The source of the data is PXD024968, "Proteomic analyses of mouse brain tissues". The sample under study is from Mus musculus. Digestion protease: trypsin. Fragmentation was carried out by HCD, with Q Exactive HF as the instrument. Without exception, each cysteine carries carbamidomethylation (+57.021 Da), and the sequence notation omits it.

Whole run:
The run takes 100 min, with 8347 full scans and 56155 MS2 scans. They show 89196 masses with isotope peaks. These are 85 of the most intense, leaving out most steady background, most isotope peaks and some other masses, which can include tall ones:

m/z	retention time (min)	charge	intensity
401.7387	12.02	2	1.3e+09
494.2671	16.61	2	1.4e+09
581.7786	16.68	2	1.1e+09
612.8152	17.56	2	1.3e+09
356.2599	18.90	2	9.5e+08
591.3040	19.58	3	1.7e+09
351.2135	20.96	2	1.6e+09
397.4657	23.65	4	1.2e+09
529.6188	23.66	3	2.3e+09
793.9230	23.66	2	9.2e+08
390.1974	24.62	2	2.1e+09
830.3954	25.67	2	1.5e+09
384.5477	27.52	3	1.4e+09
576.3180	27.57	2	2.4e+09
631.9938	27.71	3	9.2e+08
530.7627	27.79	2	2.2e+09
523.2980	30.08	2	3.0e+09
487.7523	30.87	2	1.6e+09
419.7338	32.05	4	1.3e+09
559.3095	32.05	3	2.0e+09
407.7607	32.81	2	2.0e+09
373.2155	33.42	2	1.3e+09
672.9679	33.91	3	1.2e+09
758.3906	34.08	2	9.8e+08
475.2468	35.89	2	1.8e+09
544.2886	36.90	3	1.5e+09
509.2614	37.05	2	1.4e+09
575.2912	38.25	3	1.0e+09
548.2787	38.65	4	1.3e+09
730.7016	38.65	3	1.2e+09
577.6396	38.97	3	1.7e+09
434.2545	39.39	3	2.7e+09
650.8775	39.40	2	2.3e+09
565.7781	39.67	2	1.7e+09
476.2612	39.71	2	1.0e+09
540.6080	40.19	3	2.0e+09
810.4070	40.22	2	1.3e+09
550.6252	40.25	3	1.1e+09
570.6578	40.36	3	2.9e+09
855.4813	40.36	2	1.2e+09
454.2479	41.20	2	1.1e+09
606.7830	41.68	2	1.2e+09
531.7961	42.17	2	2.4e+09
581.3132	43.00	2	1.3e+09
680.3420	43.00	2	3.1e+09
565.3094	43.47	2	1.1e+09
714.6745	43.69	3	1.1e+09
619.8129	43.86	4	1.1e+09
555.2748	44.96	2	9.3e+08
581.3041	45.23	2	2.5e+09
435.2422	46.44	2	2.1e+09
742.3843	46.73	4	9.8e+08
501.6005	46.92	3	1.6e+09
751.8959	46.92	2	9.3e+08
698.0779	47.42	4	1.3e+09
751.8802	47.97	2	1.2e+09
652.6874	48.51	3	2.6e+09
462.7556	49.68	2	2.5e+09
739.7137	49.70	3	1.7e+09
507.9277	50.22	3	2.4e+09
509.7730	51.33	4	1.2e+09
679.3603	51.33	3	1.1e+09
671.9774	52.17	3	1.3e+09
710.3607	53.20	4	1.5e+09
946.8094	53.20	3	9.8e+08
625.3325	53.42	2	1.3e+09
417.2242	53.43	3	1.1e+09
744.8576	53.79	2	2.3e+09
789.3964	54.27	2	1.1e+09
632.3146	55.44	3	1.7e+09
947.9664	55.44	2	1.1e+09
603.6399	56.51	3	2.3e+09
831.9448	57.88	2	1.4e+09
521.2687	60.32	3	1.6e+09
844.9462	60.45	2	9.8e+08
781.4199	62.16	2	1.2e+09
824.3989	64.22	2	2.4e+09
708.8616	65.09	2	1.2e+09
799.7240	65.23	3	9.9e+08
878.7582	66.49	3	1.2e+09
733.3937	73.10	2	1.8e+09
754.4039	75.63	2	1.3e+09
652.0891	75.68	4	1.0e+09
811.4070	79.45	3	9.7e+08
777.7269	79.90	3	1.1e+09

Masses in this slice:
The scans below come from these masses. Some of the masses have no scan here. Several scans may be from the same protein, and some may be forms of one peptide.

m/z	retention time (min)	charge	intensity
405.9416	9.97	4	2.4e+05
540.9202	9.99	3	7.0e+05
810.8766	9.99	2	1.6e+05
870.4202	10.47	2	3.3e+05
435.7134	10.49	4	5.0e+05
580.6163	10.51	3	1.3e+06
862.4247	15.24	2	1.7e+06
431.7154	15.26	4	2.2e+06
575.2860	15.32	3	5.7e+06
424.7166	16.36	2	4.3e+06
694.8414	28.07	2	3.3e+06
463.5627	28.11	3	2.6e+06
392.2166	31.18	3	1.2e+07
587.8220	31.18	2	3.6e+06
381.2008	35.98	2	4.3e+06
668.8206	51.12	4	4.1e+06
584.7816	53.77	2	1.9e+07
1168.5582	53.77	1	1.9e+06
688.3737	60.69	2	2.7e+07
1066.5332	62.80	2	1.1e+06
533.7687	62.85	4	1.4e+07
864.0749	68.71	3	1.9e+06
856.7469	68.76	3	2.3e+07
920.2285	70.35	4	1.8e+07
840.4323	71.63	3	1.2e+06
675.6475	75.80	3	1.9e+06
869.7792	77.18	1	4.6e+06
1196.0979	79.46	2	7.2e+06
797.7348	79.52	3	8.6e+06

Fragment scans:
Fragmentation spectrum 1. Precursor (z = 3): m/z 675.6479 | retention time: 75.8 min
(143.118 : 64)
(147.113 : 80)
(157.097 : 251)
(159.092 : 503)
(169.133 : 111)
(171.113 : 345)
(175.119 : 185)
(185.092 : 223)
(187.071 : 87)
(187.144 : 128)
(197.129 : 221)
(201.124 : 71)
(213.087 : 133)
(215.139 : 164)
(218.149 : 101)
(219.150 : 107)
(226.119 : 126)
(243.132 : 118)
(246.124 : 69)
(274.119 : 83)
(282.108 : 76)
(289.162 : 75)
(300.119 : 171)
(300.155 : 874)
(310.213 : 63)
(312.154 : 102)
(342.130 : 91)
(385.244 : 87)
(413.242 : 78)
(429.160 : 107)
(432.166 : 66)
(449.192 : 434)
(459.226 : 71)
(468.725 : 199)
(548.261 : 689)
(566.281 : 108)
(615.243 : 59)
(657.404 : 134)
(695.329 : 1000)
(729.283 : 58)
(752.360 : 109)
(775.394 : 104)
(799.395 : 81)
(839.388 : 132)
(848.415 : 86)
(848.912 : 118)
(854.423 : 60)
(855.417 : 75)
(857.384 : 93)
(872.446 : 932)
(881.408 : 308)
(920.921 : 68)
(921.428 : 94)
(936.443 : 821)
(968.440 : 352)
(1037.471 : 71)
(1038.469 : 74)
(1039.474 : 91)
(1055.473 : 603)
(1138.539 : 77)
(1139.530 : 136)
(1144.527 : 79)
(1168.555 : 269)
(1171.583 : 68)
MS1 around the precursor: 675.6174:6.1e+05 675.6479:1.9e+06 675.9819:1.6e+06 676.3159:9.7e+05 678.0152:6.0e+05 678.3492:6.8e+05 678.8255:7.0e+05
First choice: SPDEWNKLSSWFVCNR, probability 0.99
Labelled peaks: 695.329 y5+; 548.261 y4+; 1055.473 y8+; 159.092 immonium W; 449.192 y3+; 968.440 y7+; 881.408 y6+; 1168.555 y9+; 157.097 a2+; 185.092 b2+; 175.119 y1+; 300.119 b3+; 213.087 PD internal; 429.160 b4+; 921.428 y14++ 13C; 857.384 b7+; 1039.474 y8-H2O+ 13C2; 342.130 PDE internal; 274.119 SW internal; 1144.527 b10+; 282.108 b3-H2O+; 289.162 y2+; 1038.469 y8-H2O+ 13C; 1037.471 y8-H2O+; 201.124 LS internal; 246.124 SW-CO internal; 920.921 y14++; 432.166 y3-NH3+; 615.243 b5+; 729.283 b6+

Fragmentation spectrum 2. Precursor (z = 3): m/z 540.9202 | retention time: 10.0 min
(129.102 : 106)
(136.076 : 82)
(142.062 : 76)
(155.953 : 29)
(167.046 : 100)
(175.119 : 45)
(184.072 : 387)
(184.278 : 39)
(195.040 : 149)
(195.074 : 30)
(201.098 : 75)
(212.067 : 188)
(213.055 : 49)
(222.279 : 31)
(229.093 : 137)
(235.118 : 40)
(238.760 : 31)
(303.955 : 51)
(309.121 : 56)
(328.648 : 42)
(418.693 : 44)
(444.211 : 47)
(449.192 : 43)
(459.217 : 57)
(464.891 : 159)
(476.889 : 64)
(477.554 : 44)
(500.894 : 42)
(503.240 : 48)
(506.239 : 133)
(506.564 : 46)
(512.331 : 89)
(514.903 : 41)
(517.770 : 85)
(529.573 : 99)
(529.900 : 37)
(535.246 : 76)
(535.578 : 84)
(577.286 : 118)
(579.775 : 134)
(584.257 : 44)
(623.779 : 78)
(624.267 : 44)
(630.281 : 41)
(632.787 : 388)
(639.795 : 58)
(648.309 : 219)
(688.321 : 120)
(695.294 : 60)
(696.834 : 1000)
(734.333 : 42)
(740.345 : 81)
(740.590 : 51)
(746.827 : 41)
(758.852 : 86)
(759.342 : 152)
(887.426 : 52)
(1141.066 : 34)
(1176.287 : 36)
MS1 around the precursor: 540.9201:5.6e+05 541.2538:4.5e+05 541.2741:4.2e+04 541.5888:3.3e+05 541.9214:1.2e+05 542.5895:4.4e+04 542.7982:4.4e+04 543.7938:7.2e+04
First choice: NNPHRDFYNCRK, probability 0.99
Labelled peaks: 696.834 y10++; 648.309 y9++; 212.067 b2-NH3+; 464.891 y10+++; 229.093 b2+; 579.775 y8++; 688.321 y10-NH3++; 577.286 y4+; 129.102 y1-H2O+; 535.578 prec-NH3+++ 13C; 136.076 immonium Y; 740.345 y5+; 535.246 prec-NH3+++; 201.098 a2+; 639.795 y9-NH3++; 309.121 b3-NH3+; 887.426 y6+; 444.211 y6++; 734.333 b6+; 235.118 PH internal

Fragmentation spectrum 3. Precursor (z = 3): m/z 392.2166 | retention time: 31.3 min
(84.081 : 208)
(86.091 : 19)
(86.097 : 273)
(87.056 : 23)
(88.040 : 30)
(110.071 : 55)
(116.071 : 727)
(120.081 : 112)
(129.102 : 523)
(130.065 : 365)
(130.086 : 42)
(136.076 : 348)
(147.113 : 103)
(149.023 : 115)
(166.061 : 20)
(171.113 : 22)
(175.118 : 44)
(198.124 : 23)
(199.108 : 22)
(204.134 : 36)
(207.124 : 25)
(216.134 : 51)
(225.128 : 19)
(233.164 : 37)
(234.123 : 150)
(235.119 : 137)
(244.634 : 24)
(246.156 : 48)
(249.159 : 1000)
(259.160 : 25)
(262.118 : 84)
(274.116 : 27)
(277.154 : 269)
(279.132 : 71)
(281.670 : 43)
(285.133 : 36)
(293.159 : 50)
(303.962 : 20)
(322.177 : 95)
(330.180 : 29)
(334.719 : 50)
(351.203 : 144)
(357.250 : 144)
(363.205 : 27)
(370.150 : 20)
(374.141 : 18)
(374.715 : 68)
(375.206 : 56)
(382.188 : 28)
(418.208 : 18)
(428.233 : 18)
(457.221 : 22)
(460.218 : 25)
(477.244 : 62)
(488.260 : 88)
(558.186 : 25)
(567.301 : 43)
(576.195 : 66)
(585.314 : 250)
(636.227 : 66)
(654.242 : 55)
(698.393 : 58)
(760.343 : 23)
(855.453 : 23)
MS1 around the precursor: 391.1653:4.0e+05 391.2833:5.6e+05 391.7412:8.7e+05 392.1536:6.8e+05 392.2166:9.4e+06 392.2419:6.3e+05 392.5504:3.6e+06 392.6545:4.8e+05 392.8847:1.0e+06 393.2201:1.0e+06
First choice: SKNFLPHFGK, probability 0.99
Labelled peaks: 129.102 y1-H2O+; 86.097 immonium L/I; 585.314 y5+; 84.081 immonium K-NH3; 351.203 y3+; 120.081 immonium F; 147.113 y1+; 488.260 y4+; 477.244 b4+; 698.393 y6+; 110.071 immonium H; 216.134 b2+; 293.159 y5++; 130.086 y1-NH3+; 204.134 y2+; 330.180 b3+; 382.188 PHF internal; 363.205 y9+++; 460.218 b4-NH3+; 244.634 y4++; 87.056 immonium N; 198.124 b2-H2O+; 199.108 b2-NH3+

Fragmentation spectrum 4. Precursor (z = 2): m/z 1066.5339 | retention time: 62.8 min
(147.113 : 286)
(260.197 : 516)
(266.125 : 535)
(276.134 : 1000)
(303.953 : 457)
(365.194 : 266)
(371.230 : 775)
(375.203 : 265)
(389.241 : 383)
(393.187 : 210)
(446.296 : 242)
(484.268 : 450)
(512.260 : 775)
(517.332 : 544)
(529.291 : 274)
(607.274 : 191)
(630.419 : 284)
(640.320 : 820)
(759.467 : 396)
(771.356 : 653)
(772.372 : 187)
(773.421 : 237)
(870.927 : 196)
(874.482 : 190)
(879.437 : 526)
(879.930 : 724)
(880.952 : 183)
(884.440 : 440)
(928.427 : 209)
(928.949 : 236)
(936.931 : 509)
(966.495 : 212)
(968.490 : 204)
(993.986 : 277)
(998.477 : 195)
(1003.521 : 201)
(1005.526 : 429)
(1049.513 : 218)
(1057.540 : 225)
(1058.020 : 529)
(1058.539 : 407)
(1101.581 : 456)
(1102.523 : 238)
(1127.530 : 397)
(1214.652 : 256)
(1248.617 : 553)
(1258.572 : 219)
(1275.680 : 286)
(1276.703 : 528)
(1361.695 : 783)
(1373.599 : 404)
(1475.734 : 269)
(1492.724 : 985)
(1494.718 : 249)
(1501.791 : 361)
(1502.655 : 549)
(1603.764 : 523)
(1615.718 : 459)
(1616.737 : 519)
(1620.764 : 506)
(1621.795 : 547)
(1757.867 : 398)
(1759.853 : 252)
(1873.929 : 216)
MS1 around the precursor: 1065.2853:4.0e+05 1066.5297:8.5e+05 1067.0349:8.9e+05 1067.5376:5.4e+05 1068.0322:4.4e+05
First choice: FQVHQMLNEMDELKELK, probability 0.99
Labelled peaks: 276.134 b2+; 1492.724 y12+; 640.320 b5+; 1361.695 y11+; 371.230 y3-H2O+; 512.260 b4+; 771.356 b6+; 1248.617 y10+; 1502.655 b12+; 517.332 y4+; 266.125 HQ internal; 1058.020 prec-NH3++; 879.437 y14++; 1603.764 y13-NH3+; 260.197 y2+; 936.931 b15++; 1615.718 b13+; 484.268 a4+; 884.440 b7+; 1005.526 y8+; 1373.599 b11+; 1757.867 y14+; 1127.530 b9+; 759.467 y6+; 389.241 y3+; 147.113 y1+; 630.419 y5+; 1475.734 y12-NH3+; 365.194 QVH internal; 375.203 b3+; 928.949 y15++; 1057.540 prec-H2O++; 1258.572 b10+; 928.427 b15-NH3++; 870.927 y14-NH3++; 998.477 b8+; 874.482 y7+

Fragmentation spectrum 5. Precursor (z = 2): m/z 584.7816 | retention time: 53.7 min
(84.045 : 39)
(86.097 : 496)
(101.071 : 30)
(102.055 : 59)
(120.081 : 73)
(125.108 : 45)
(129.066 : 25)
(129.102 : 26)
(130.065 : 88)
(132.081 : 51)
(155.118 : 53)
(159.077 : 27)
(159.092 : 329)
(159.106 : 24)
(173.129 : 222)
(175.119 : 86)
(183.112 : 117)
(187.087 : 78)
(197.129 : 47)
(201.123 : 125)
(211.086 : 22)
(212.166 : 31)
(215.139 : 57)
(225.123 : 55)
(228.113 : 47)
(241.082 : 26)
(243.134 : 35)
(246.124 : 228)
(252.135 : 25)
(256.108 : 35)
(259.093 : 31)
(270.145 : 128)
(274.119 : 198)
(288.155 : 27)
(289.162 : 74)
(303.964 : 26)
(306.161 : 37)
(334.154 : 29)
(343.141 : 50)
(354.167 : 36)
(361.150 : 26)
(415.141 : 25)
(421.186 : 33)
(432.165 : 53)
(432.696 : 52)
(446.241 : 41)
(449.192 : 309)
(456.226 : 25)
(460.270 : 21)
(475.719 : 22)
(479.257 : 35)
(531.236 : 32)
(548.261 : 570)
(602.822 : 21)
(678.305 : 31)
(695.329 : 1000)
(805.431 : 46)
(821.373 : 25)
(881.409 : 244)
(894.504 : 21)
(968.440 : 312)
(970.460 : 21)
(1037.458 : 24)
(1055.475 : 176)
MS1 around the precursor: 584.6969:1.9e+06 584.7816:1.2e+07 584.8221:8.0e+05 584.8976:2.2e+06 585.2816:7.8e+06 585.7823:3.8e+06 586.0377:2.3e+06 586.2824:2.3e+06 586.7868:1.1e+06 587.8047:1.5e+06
Compared with scan 1, the neutral mass is about 856.37 Da lighter. The peaks in common include that scan's y1+, y2+, y3+, y4+, y5+, y6+, y7+ and y8+. Shifted by that mass: that scan's b10+ to 288.155 (b3+ here).
First choice: LSSWFVCNR, probability 0.99
Labelled peaks: 695.329 y5+; 548.261 y4+; 86.097 immonium L/I; 159.092 immonium W; 968.440 y7+; 449.192 y3+; 881.409 y6+; 246.124 SW-CO internal; 173.129 a2+; 274.119 SW internal; 1055.475 y8+; 270.145 b3-H2O+; 201.123 b2+; 183.112 b2-H2O+; 175.119 y1+; 289.162 y2+; 120.081 immonium F; 432.165 y3-NH3+; 432.696 y6-NH3++; 343.141 SSW-H2O internal; 306.161 WF-CO internal; 256.108 SW-H2O internal; 421.186 SWF internal; 531.236 y4-NH3+; 678.305 y5-NH3+; 334.154 WF internal; 288.155 b3+; 361.150 SSW internal; 456.226 b4-H2O+; 1037.458 y8-H2O+; 475.719 y7-H2O++

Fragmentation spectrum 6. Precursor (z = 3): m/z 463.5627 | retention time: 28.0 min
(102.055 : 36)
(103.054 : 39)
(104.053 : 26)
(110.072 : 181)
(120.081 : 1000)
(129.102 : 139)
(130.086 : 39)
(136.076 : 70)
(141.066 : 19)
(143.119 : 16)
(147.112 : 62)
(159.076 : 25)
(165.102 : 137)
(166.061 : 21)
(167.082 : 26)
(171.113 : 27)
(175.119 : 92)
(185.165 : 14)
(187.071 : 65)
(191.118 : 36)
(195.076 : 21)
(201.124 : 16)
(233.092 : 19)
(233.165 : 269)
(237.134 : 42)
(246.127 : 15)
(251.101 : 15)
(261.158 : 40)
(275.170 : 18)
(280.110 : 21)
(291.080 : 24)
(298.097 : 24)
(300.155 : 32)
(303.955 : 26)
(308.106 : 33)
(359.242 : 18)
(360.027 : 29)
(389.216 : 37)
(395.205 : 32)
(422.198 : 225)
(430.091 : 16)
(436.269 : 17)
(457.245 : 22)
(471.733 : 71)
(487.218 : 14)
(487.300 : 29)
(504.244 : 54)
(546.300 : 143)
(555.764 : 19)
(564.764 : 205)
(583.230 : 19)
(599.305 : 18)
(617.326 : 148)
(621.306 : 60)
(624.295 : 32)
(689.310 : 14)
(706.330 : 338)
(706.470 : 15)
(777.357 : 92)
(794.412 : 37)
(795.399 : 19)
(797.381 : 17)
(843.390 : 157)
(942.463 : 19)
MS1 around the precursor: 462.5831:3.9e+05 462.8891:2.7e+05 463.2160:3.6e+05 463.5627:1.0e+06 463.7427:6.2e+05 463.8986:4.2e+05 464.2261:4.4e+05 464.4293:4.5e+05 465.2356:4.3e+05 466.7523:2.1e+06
First choice: FLGEVHCGTNVR, probability 0.99
Labelled peaks: 120.081 immonium F; 706.330 y6+; 233.165 a2+; 422.198 b7++; 564.764 y10++; 110.072 immonium H; 843.390 b7+; 546.300 b5+; 175.119 y1+; 471.733 y8++; 187.071 GE internal; 621.306 y11++; 237.134 VH internal; 261.158 b2+; 102.055 immonium E; 300.155 LGE internal; 171.113 LG internal; 159.076 GT internal; 298.097 HC internal; 555.764 y10-H2O++; 942.463 y8+; 141.066 GT-H2O internal; 143.119 LG-CO internal; 689.310 y6-NH3+
Another precursor seems to contribute: FCLDNGAK/2 at m/z 462.72, with 147.112 y1+; 275.170 y3+; 308.106 b2+; 389.216 y4+; 504.244 y5+; 617.326 y6+; 777.357 y7+

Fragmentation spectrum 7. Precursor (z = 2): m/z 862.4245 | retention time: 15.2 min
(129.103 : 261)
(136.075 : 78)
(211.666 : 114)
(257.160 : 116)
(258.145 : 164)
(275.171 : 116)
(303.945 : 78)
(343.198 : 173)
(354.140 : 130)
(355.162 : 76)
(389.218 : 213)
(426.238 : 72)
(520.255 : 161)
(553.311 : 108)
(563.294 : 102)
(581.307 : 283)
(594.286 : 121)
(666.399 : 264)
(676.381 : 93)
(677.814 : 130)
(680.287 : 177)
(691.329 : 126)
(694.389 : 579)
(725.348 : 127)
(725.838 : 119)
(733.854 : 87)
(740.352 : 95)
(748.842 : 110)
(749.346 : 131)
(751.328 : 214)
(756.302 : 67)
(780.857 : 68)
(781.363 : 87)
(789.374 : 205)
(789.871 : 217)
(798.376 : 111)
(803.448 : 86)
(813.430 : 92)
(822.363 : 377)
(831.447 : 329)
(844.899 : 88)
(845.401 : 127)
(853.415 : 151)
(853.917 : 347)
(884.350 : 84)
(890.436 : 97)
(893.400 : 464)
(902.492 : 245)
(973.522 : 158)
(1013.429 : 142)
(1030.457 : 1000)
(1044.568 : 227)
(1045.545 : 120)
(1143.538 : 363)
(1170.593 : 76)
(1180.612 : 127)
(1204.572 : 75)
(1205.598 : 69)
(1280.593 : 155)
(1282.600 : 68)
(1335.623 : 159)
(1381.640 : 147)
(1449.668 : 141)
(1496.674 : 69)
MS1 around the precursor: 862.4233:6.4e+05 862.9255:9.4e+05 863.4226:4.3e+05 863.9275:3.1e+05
First choice: KVDTHIHAAACMNQK, probability 0.99
Labelled peaks: 1030.457 y9+; 694.389 b6+; 893.400 y8+; 822.363 y7+; 1143.538 y10+; 853.917 prec-NH3++; 831.447 b7+; 581.307 b5+; 666.399 a6+; 129.103 y1-H2O+; 902.492 b8+; 1044.568 b10+; 789.871 y14-NH3++; 751.328 y6+; 389.218 y3+; 789.374 b14++; 680.287 y5+; 343.198 b3+; 258.145 y2-NH3+; 520.255 y4+; 1335.623 b12+; 973.522 b9+; 1280.593 y11+; 853.415 prec-H2O++; 1381.640 y12+; 1013.429 y9-NH3+; 1449.668 b13+; 749.346 y13++ 13C; 354.140 DTH internal; 725.348 b13++; 691.329 y12++; 594.286 b11-NH3++; 275.171 y2+; 257.160 y2-H2O+; 798.376 y14++; 748.842 y13++; 553.311 a5+; 563.294 b5-H2O+; 676.381 b6-H2O+; 813.430 b7-H2O+; 781.363 b14-NH3++ 13C; 803.448 a7+; 1204.572 b11+; 426.238 b4-H2O+; 1496.674 y13+; 780.857 b14-NH3++

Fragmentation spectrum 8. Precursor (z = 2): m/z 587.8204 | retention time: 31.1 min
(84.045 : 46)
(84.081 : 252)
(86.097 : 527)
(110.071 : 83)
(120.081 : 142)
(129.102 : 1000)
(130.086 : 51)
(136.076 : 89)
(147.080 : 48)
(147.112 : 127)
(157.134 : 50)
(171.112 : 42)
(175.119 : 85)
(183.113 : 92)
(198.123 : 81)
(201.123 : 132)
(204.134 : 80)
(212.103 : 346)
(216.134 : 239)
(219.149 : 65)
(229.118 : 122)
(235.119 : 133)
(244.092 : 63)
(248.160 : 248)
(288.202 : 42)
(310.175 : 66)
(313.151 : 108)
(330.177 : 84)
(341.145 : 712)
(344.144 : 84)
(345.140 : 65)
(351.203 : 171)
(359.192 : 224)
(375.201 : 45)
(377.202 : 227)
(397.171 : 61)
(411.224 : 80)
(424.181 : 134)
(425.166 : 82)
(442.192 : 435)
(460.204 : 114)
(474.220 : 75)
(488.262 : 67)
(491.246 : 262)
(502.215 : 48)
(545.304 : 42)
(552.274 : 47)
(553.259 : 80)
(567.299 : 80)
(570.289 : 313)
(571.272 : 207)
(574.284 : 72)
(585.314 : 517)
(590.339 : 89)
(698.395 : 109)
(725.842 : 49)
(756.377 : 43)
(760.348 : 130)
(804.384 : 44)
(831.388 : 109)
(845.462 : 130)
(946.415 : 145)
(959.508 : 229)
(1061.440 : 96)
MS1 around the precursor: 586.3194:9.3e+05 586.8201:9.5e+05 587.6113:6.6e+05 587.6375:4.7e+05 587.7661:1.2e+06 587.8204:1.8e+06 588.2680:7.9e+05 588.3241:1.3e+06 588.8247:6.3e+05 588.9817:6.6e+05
Same neutral mass as scan 3, at another charge and at about the same time. The peaks in common include scan 3's b2+, b3+, y1+, y2+, y3+, y4+, y5+ and y6+.
First choice: SKNFLPHFGK, probability 0.99
Labelled peaks: 129.102 y1-H2O+; 86.097 immonium L/I; 585.314 y5+; 84.081 immonium K-NH3; 216.134 b2+; 959.508 y8+; 351.203 y3+; 120.081 immonium F; 845.462 y7+; 147.112 y1+; 698.395 y6+; 313.151 b3-NH3+; 330.177 b3+; 110.071 immonium H; 198.123 b2-H2O+; 204.134 y2+; 488.262 y4+; 130.086 y1-NH3+; 375.201 NFL internal
Another precursor seems to contribute: LDDAGEYTYK/2 at m/z 587.77, with 229.118 b2+; 310.175 y2+; 344.144 b3+; 411.224 y3+; 574.284 y4+; 760.348 y6+; 831.388 y7+; 946.415 y8+; 1061.440 y9+

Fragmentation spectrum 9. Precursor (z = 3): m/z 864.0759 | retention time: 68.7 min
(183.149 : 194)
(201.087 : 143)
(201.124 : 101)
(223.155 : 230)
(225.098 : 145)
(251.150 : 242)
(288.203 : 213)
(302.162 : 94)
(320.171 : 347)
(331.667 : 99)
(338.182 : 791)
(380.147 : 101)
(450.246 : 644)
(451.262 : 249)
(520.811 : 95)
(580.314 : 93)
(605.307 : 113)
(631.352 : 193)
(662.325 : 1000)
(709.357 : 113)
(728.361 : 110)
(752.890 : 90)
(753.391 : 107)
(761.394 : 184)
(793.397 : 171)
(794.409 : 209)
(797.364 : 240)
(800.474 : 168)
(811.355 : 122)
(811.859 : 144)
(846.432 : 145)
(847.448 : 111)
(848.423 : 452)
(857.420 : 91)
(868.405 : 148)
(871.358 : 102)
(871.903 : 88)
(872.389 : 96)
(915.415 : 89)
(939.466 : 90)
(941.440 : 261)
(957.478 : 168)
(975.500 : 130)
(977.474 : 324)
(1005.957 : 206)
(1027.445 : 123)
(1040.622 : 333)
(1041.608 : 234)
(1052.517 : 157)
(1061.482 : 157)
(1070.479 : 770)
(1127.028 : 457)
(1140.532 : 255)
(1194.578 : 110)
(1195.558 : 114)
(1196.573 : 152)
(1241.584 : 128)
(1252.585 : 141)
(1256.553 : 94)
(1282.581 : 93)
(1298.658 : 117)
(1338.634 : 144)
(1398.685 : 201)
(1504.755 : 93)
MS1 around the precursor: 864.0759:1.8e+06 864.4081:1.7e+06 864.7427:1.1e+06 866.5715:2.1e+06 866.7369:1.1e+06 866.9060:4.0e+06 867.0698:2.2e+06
First choice: no confident match

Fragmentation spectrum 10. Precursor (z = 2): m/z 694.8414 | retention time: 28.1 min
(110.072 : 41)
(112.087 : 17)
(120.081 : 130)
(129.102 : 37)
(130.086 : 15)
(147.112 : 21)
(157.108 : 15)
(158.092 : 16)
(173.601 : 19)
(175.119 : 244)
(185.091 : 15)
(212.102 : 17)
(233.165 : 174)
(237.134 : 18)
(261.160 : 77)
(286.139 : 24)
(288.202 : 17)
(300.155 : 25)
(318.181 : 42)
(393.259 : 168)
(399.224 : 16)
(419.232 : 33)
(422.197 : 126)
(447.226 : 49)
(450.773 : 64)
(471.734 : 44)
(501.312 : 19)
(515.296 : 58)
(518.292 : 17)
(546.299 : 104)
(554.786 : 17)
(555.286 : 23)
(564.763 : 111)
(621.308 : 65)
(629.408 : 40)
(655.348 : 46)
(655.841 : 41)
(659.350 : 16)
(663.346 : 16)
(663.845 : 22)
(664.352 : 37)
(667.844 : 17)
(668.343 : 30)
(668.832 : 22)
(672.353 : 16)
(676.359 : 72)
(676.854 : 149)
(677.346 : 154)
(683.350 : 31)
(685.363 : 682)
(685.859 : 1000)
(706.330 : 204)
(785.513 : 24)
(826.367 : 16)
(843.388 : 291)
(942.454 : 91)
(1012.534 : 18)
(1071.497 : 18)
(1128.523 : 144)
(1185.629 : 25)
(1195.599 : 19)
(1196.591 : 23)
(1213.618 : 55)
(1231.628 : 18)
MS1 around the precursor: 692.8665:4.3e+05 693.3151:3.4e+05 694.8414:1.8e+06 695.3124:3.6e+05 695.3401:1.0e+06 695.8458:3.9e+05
Same neutral mass as scan 6, in a different charge state and at about the same time. The peaks in common include scan 6's b7+, b7++, y1+, y6+, y8+, y8++, y10++ and y11++.
First choice: FLGEVHCGTNVR, probability 0.99
Labelled peaks: 843.388 b7+; 175.119 y1+; 706.330 y6+; 233.165 a2+; 1128.523 y10+; 120.081 immonium F; 422.197 b7++; 564.763 y10++; 546.299 b5+; 942.454 y8+; 261.160 b2+; 621.308 y11++; 447.226 b4+; 471.734 y8++; 318.181 b3+; 110.072 immonium H; 419.232 a4+; 683.350 b6+; 300.155 LGE internal; 286.139 GEV internal; 1071.497 y9+; 112.087 immonium R-NH3; 399.224 LGEV internal; 158.092 y1-NH3+; 826.367 y7-NH3+; 157.108 y1-H2O+

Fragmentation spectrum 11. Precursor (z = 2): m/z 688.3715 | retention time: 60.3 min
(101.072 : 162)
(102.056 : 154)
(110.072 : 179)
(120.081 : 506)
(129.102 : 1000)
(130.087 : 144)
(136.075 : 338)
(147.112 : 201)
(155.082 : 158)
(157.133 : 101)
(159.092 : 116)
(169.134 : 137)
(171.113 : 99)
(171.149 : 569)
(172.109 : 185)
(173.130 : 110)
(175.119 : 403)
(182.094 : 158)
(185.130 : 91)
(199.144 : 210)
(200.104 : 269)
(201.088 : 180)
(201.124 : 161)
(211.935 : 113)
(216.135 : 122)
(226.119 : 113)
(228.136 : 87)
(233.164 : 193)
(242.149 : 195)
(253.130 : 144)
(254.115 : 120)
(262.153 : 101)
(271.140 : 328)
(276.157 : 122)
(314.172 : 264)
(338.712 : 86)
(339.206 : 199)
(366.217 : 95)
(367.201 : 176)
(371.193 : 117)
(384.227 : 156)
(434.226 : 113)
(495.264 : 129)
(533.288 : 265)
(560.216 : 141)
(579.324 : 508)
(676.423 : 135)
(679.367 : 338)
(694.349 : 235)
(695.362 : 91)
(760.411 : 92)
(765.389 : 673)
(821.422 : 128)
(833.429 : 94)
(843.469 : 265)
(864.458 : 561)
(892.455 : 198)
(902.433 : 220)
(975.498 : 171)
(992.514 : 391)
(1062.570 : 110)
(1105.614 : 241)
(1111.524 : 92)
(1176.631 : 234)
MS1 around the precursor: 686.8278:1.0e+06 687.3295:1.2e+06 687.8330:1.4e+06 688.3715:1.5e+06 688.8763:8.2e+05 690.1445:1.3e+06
First choice: QAALQVADGFISR, probability 0.99
Labelled peaks: 765.389 y7+; 864.458 y8+; 579.324 y5+; 120.081 immonium F; 175.119 y1+; 992.514 y9+; 679.367 prec-H2O++; 271.140 b3+; 200.104 b2+; 1105.614 y10+; 694.349 y6+; 1176.631 y11+; 242.149 LQ internal; 172.109 a2+; 367.201 b4-NH3+; 975.498 y9-NH3+; 101.072 a1+; 201.124 IS internal; 182.094 b2-H2O+; 384.227 b4+; 253.130 b3-H2O+; 495.264 b5-NH3+; 254.115 b3-NH3+; 173.130 IS-CO internal; 262.153 y2+; 157.133 AL-CO internal; 171.113 VA internal; 366.217 b4-H2O+; 185.130 AL internal; 228.136 QV internal

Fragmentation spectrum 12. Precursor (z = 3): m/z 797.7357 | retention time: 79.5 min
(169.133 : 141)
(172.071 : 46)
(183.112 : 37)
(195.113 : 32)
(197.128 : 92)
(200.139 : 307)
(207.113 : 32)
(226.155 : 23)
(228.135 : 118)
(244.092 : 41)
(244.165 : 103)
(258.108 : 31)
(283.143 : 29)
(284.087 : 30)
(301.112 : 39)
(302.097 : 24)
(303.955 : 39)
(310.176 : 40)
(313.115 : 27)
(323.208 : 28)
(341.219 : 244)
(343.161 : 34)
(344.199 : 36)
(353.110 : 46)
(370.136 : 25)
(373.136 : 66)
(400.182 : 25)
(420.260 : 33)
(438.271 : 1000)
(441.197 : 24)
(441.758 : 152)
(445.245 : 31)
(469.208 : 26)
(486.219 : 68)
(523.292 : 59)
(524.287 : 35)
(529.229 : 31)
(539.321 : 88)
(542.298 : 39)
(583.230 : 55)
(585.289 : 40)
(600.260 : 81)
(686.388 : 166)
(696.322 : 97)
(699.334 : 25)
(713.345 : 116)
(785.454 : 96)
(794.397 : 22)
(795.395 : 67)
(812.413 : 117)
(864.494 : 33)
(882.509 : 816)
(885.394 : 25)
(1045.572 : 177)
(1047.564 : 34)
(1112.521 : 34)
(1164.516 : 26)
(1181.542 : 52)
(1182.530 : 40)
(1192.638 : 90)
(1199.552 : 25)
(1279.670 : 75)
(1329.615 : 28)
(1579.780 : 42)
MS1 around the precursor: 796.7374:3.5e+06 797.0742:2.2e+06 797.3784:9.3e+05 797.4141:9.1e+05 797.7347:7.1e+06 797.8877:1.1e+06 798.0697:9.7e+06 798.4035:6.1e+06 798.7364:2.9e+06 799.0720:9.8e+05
First choice: NIDGEALVGNESFYPVFTPPPK, probability 0.99
Labelled peaks: 438.271 y4+; 882.509 y8+; 200.139 a2+; 341.219 y3+; 1045.572 y9+; 686.388 y6+; 441.758 y8++; 169.133 PV-CO internal; 228.135 b2+; 812.413 b8+; 713.345 b7+; 244.165 y2+; 696.322 b7-NH3+; 785.454 y7+; 197.128 PV internal; 1192.638 y10+; 539.321 y5+; 600.260 b6+; 1279.670 y11+; 795.395 b8-NH3+; 373.136 DGEA internal; 523.292 y9++; 583.230 b6-NH3+; 1181.542 b12-H2O+; 172.071 GN internal; 1579.780 y14+; 244.092 NE internal; 1182.530 b12-NH3+; 542.298 PVFTP internal; 301.112 GNE internal; 344.199 PVF internal; 1112.521 b11+; 343.161 b3+; 864.494 y8-H2O+; 420.260 y4-H2O+; 195.113 PP internal; 258.108 GEA internal; 529.229 b5+; 445.245 PVFT internal; 284.087 DGE-H2O internal; 323.208 y3-H2O+; 1199.552 b12+; 400.182 b4+; 302.097 DGE internal; 226.155 y2-H2O+; 794.397 b8-H2O+

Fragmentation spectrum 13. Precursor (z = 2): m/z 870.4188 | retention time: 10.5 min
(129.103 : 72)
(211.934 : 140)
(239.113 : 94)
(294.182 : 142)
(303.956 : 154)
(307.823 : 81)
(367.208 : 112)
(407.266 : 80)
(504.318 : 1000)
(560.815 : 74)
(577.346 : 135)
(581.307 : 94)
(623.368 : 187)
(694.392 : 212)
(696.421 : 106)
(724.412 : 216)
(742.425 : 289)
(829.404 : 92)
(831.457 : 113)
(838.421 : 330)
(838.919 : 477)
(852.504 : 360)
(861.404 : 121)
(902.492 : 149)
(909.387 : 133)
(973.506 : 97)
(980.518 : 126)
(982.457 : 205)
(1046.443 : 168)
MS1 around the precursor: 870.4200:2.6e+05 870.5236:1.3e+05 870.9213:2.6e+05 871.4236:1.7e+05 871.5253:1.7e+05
Against scan 7, the neutral mass is about 15.99 Da heavier. The peaks in common include scan 7's b5+, b6+, b7+, b8+ and b9+. Shifted by that mass: scan 7's y8+ to 909.387, y9+ to 1046.443.
First choice: KVDTHIHAAACM[Oxidation]NQK, probability 0.90
Labelled peaks: 838.919 prec-CH4SO++ 13C; 838.421 prec-CH4SO++; 694.392 b6+; 982.457 y9-CH4SO+; 1046.443 y9+; 902.492 b8+; 909.387 y8+; 861.404 prec-H2O++; 831.457 b7+; 973.506 b9+; 581.307 b5+; 129.103 y1-H2O+

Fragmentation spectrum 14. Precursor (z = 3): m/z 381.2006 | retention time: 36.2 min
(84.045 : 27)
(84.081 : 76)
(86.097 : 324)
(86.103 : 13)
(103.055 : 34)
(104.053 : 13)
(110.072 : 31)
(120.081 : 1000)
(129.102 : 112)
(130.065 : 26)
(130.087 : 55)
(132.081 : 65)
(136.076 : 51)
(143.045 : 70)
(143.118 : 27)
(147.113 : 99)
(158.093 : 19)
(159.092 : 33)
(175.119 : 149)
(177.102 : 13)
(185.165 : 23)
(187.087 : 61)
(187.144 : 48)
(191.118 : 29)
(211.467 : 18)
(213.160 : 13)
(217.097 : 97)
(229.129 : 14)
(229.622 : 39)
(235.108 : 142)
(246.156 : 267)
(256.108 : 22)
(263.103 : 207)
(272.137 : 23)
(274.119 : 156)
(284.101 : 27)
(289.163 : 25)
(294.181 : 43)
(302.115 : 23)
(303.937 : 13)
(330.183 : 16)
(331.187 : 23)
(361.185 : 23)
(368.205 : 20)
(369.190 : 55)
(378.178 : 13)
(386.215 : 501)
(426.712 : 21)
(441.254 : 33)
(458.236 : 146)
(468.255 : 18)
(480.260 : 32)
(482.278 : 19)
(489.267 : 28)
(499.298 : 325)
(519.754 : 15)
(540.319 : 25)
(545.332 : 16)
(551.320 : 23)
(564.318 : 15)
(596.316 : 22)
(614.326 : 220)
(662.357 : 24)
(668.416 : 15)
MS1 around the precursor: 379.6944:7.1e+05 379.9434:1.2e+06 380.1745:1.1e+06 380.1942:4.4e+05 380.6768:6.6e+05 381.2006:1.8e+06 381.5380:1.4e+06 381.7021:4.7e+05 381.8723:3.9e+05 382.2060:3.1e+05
First choice: none found

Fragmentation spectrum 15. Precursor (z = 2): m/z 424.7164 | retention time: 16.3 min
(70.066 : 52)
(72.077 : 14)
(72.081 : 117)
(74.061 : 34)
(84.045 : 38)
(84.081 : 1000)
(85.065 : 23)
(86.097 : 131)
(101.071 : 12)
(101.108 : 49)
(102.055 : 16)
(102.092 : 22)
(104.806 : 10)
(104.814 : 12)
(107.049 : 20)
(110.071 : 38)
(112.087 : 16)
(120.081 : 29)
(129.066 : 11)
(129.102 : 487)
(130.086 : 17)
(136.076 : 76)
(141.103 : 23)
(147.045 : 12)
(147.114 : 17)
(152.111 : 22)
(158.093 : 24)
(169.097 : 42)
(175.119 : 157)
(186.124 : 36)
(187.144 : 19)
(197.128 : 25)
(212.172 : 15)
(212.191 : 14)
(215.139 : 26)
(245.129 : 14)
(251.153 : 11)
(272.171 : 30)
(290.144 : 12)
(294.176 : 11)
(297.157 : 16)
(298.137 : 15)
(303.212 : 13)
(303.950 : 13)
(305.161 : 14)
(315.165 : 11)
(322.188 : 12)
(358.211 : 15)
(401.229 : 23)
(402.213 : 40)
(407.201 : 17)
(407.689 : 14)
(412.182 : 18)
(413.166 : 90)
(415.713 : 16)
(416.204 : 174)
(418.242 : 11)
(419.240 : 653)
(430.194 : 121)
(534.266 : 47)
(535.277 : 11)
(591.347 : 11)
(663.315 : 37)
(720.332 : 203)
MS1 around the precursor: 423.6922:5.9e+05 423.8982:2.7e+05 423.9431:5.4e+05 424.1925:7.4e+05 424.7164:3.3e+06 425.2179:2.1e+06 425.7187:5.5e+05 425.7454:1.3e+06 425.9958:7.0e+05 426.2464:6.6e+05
First choice: KGEDPFR, probability 0.99
Labelled peaks: 84.081 immonium K-NH3; 419.240 y3+; 720.332 y6+; 416.204 prec-NH3++; 175.119 y1+; 430.194 b4+; 413.166 b4-NH3+; 70.066 immonium P; 101.108 a1+; 534.266 y4+; 169.097 b2-NH3+; 402.213 y3-NH3+; 84.045 immonium E-H2O; 663.315 y5+; 186.124 b2+; 120.081 immonium F; 158.093 y1-NH3+; 401.229 y3-H2O+; 412.182 b4-H2O+; 102.055 immonium E; 415.713 prec-H2O++; 112.087 immonium R-NH3; 297.157 b3-H2O+; 298.137 b3-NH3+; 305.161 y2-NH3+; 245.129 PF internal; 322.188 y2+; 315.165 b3+

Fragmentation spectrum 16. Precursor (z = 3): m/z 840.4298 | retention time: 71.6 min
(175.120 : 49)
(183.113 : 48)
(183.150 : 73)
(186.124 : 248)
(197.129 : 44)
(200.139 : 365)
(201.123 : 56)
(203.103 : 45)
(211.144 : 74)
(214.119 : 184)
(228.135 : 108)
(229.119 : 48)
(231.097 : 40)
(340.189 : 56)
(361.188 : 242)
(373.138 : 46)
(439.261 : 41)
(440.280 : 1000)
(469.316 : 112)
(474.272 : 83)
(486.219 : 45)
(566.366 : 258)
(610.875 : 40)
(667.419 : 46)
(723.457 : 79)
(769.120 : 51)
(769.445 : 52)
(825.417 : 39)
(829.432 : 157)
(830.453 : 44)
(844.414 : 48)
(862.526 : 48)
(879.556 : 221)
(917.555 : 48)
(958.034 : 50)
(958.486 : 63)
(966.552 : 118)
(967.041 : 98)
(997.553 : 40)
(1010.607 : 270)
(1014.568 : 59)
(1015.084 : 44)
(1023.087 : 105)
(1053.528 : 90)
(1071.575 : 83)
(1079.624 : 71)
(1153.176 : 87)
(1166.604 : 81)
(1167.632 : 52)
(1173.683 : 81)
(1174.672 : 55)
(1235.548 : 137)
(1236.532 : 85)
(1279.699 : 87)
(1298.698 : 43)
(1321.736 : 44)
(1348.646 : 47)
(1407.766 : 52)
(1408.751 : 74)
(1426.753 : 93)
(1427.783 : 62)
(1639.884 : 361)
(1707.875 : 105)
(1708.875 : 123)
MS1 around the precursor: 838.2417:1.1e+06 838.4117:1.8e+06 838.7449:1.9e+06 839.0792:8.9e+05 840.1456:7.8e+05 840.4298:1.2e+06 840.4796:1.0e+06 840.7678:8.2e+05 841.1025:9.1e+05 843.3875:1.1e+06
Compared with scan 12, this peptide measures about 128.08 Da heavier. Shared peaks include that scan's b2+. Shifted by that mass: that scan's y4+ to 566.366 (y5+ here), y5+ to 667.419 (y6+ here), y8+ to 1010.607 (y9+ here), y11+ to 1407.766 (y12+ here), y14+ to 1707.875 (y15+ here).
First choice: NIDGEALVGNESFYPVFTPPPKK, probability 0.90
Labelled peaks: 200.139 a2+; 1010.607 y9+; 566.366 y5+; 1708.875 y15+ 13C; 469.316 y4+; 228.135 b2+; 1707.875 y15+; 1173.683 y10+; 1407.766 y12+; 667.419 y6+; 373.138 DGEA internal

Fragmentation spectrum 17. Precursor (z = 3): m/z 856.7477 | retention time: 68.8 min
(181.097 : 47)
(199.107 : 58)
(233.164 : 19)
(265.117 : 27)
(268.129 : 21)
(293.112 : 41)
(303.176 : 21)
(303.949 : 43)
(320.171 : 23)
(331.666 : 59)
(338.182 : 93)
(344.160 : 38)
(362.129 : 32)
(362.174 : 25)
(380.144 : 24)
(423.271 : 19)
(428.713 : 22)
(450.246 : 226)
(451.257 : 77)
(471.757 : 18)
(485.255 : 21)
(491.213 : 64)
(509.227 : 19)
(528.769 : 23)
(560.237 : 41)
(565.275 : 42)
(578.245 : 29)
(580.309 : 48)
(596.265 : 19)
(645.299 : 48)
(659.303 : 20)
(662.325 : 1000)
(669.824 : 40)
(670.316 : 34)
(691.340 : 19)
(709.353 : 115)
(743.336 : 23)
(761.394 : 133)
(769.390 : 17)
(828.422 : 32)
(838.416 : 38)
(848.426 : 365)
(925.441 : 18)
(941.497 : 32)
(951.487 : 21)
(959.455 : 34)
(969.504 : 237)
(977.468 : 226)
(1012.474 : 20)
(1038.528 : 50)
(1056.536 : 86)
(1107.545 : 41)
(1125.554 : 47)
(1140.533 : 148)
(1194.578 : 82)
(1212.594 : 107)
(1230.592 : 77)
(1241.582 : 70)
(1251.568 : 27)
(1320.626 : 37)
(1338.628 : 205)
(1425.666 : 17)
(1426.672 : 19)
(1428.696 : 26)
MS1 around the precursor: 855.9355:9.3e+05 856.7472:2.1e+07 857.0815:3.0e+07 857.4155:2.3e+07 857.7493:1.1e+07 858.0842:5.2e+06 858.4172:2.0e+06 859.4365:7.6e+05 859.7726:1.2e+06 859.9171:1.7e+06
First choice: LSHIEEFISSSPTYESVPDFQR, probability 0.99
Labelled peaks: 662.325 y5+; 848.426 y7+; 969.504 b8+; 450.246 y3+; 977.468 y8+; 1338.628 y11+; 1140.533 y9+; 761.394 y6+; 709.353 b6+; 1212.594 b11-H2O+; 338.182 b3+; 1056.536 b9+; 1230.592 b11+; 1241.582 y10+; 491.213 PTYE internal; 331.666 y5++; 199.107 PT internal; 1038.528 b9-H2O+; 645.299 y5-NH3+; 580.309 b5+; 181.097 PT-H2O internal; 1125.554 b10-H2O+; 565.275 y4+; 293.112 YE internal; 669.824 y11++; 838.416 b7-H2O+; 344.160 PTY-H2O internal; 1320.626 y11-H2O+; 959.455 y8-H2O+; 578.245 PTYES internal; 265.117 TY internal; 1428.696 b13+; 362.174 PTY internal; 380.144 YES internal; 320.171 b3-H2O+; 528.769 b9++; 428.713 b7++; 951.487 b8-H2O+; 303.176 y2+; 485.255 b8++; 691.340 b6-H2O+; 1426.672 y12+ 13C; 1425.666 y12+

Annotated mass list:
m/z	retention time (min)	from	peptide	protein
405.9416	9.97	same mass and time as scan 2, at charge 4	NNPHRDFYNCRK	Ampd1
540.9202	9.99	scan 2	NNPHRDFYNCRK	Ampd1
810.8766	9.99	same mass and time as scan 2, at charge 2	NNPHRDFYNCRK	Ampd1
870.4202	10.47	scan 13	KVDTHIHAAACM[Oxidation]NQK	Ampd1 (or a close relative)
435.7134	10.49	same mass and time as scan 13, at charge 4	KVDTHIHAAACM[Oxidation]NQK	Ampd1 (or a close relative)
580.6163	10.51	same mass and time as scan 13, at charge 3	KVDTHIHAAACM[Oxidation]NQK	Ampd1 (or a close relative)
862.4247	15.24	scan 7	KVDTHIHAAACMNQK	Ampd1 (or a close relative)
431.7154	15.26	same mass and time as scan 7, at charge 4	KVDTHIHAAACMNQK	Ampd1 (or a close relative)
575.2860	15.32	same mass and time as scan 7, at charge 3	KVDTHIHAAACMNQK	Ampd1 (or a close relative)
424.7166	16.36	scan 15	KGEDPFR	Ampd1
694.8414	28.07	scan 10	FLGEVHCGTNVR	Padi2
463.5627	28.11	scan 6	FLGEVHCGTNVR	Padi2
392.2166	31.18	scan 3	SKNFLPHFGK	Ampd1
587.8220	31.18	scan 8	SKNFLPHFGK	Ampd1
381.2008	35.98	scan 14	not assigned	-
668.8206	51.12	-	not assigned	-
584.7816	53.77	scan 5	LSSWFVCNR	Ampd1
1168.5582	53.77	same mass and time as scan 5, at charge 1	LSSWFVCNR	Ampd1
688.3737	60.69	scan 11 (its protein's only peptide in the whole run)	QAALQVADGFISR	Capg (rests on one peptide)
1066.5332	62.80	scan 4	FQVHQMLNEMDELKELK	Ampd1
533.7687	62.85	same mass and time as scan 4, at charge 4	FQVHQMLNEMDELKELK	Ampd1
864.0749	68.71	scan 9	not assigned	-
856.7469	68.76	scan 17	LSHIEEFISSSPTYESVPDFQR	Ampd1
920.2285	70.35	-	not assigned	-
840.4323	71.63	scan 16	NIDGEALVGNESFYPVFTPPPKK	Ampd1
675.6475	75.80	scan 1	SPDEWNKLSSWFVCNR	Ampd1
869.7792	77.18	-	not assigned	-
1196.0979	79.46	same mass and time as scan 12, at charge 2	NIDGEALVGNESFYPVFTPPPK	Ampd1
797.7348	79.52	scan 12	NIDGEALVGNESFYPVFTPPPK	Ampd1

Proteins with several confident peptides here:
- Scans 1, 2, 3, 4, 5, 7, 8, 12, 13, 15, 16 and 17: 10 peptides of AMP deaminase 1 (Ampd1, Q3V1D3). These scans cover residues 94-115, 166-194, 269-311, 430-445 and 466-475 of its 745 residues. 1 of the peptides could also come from a close relative.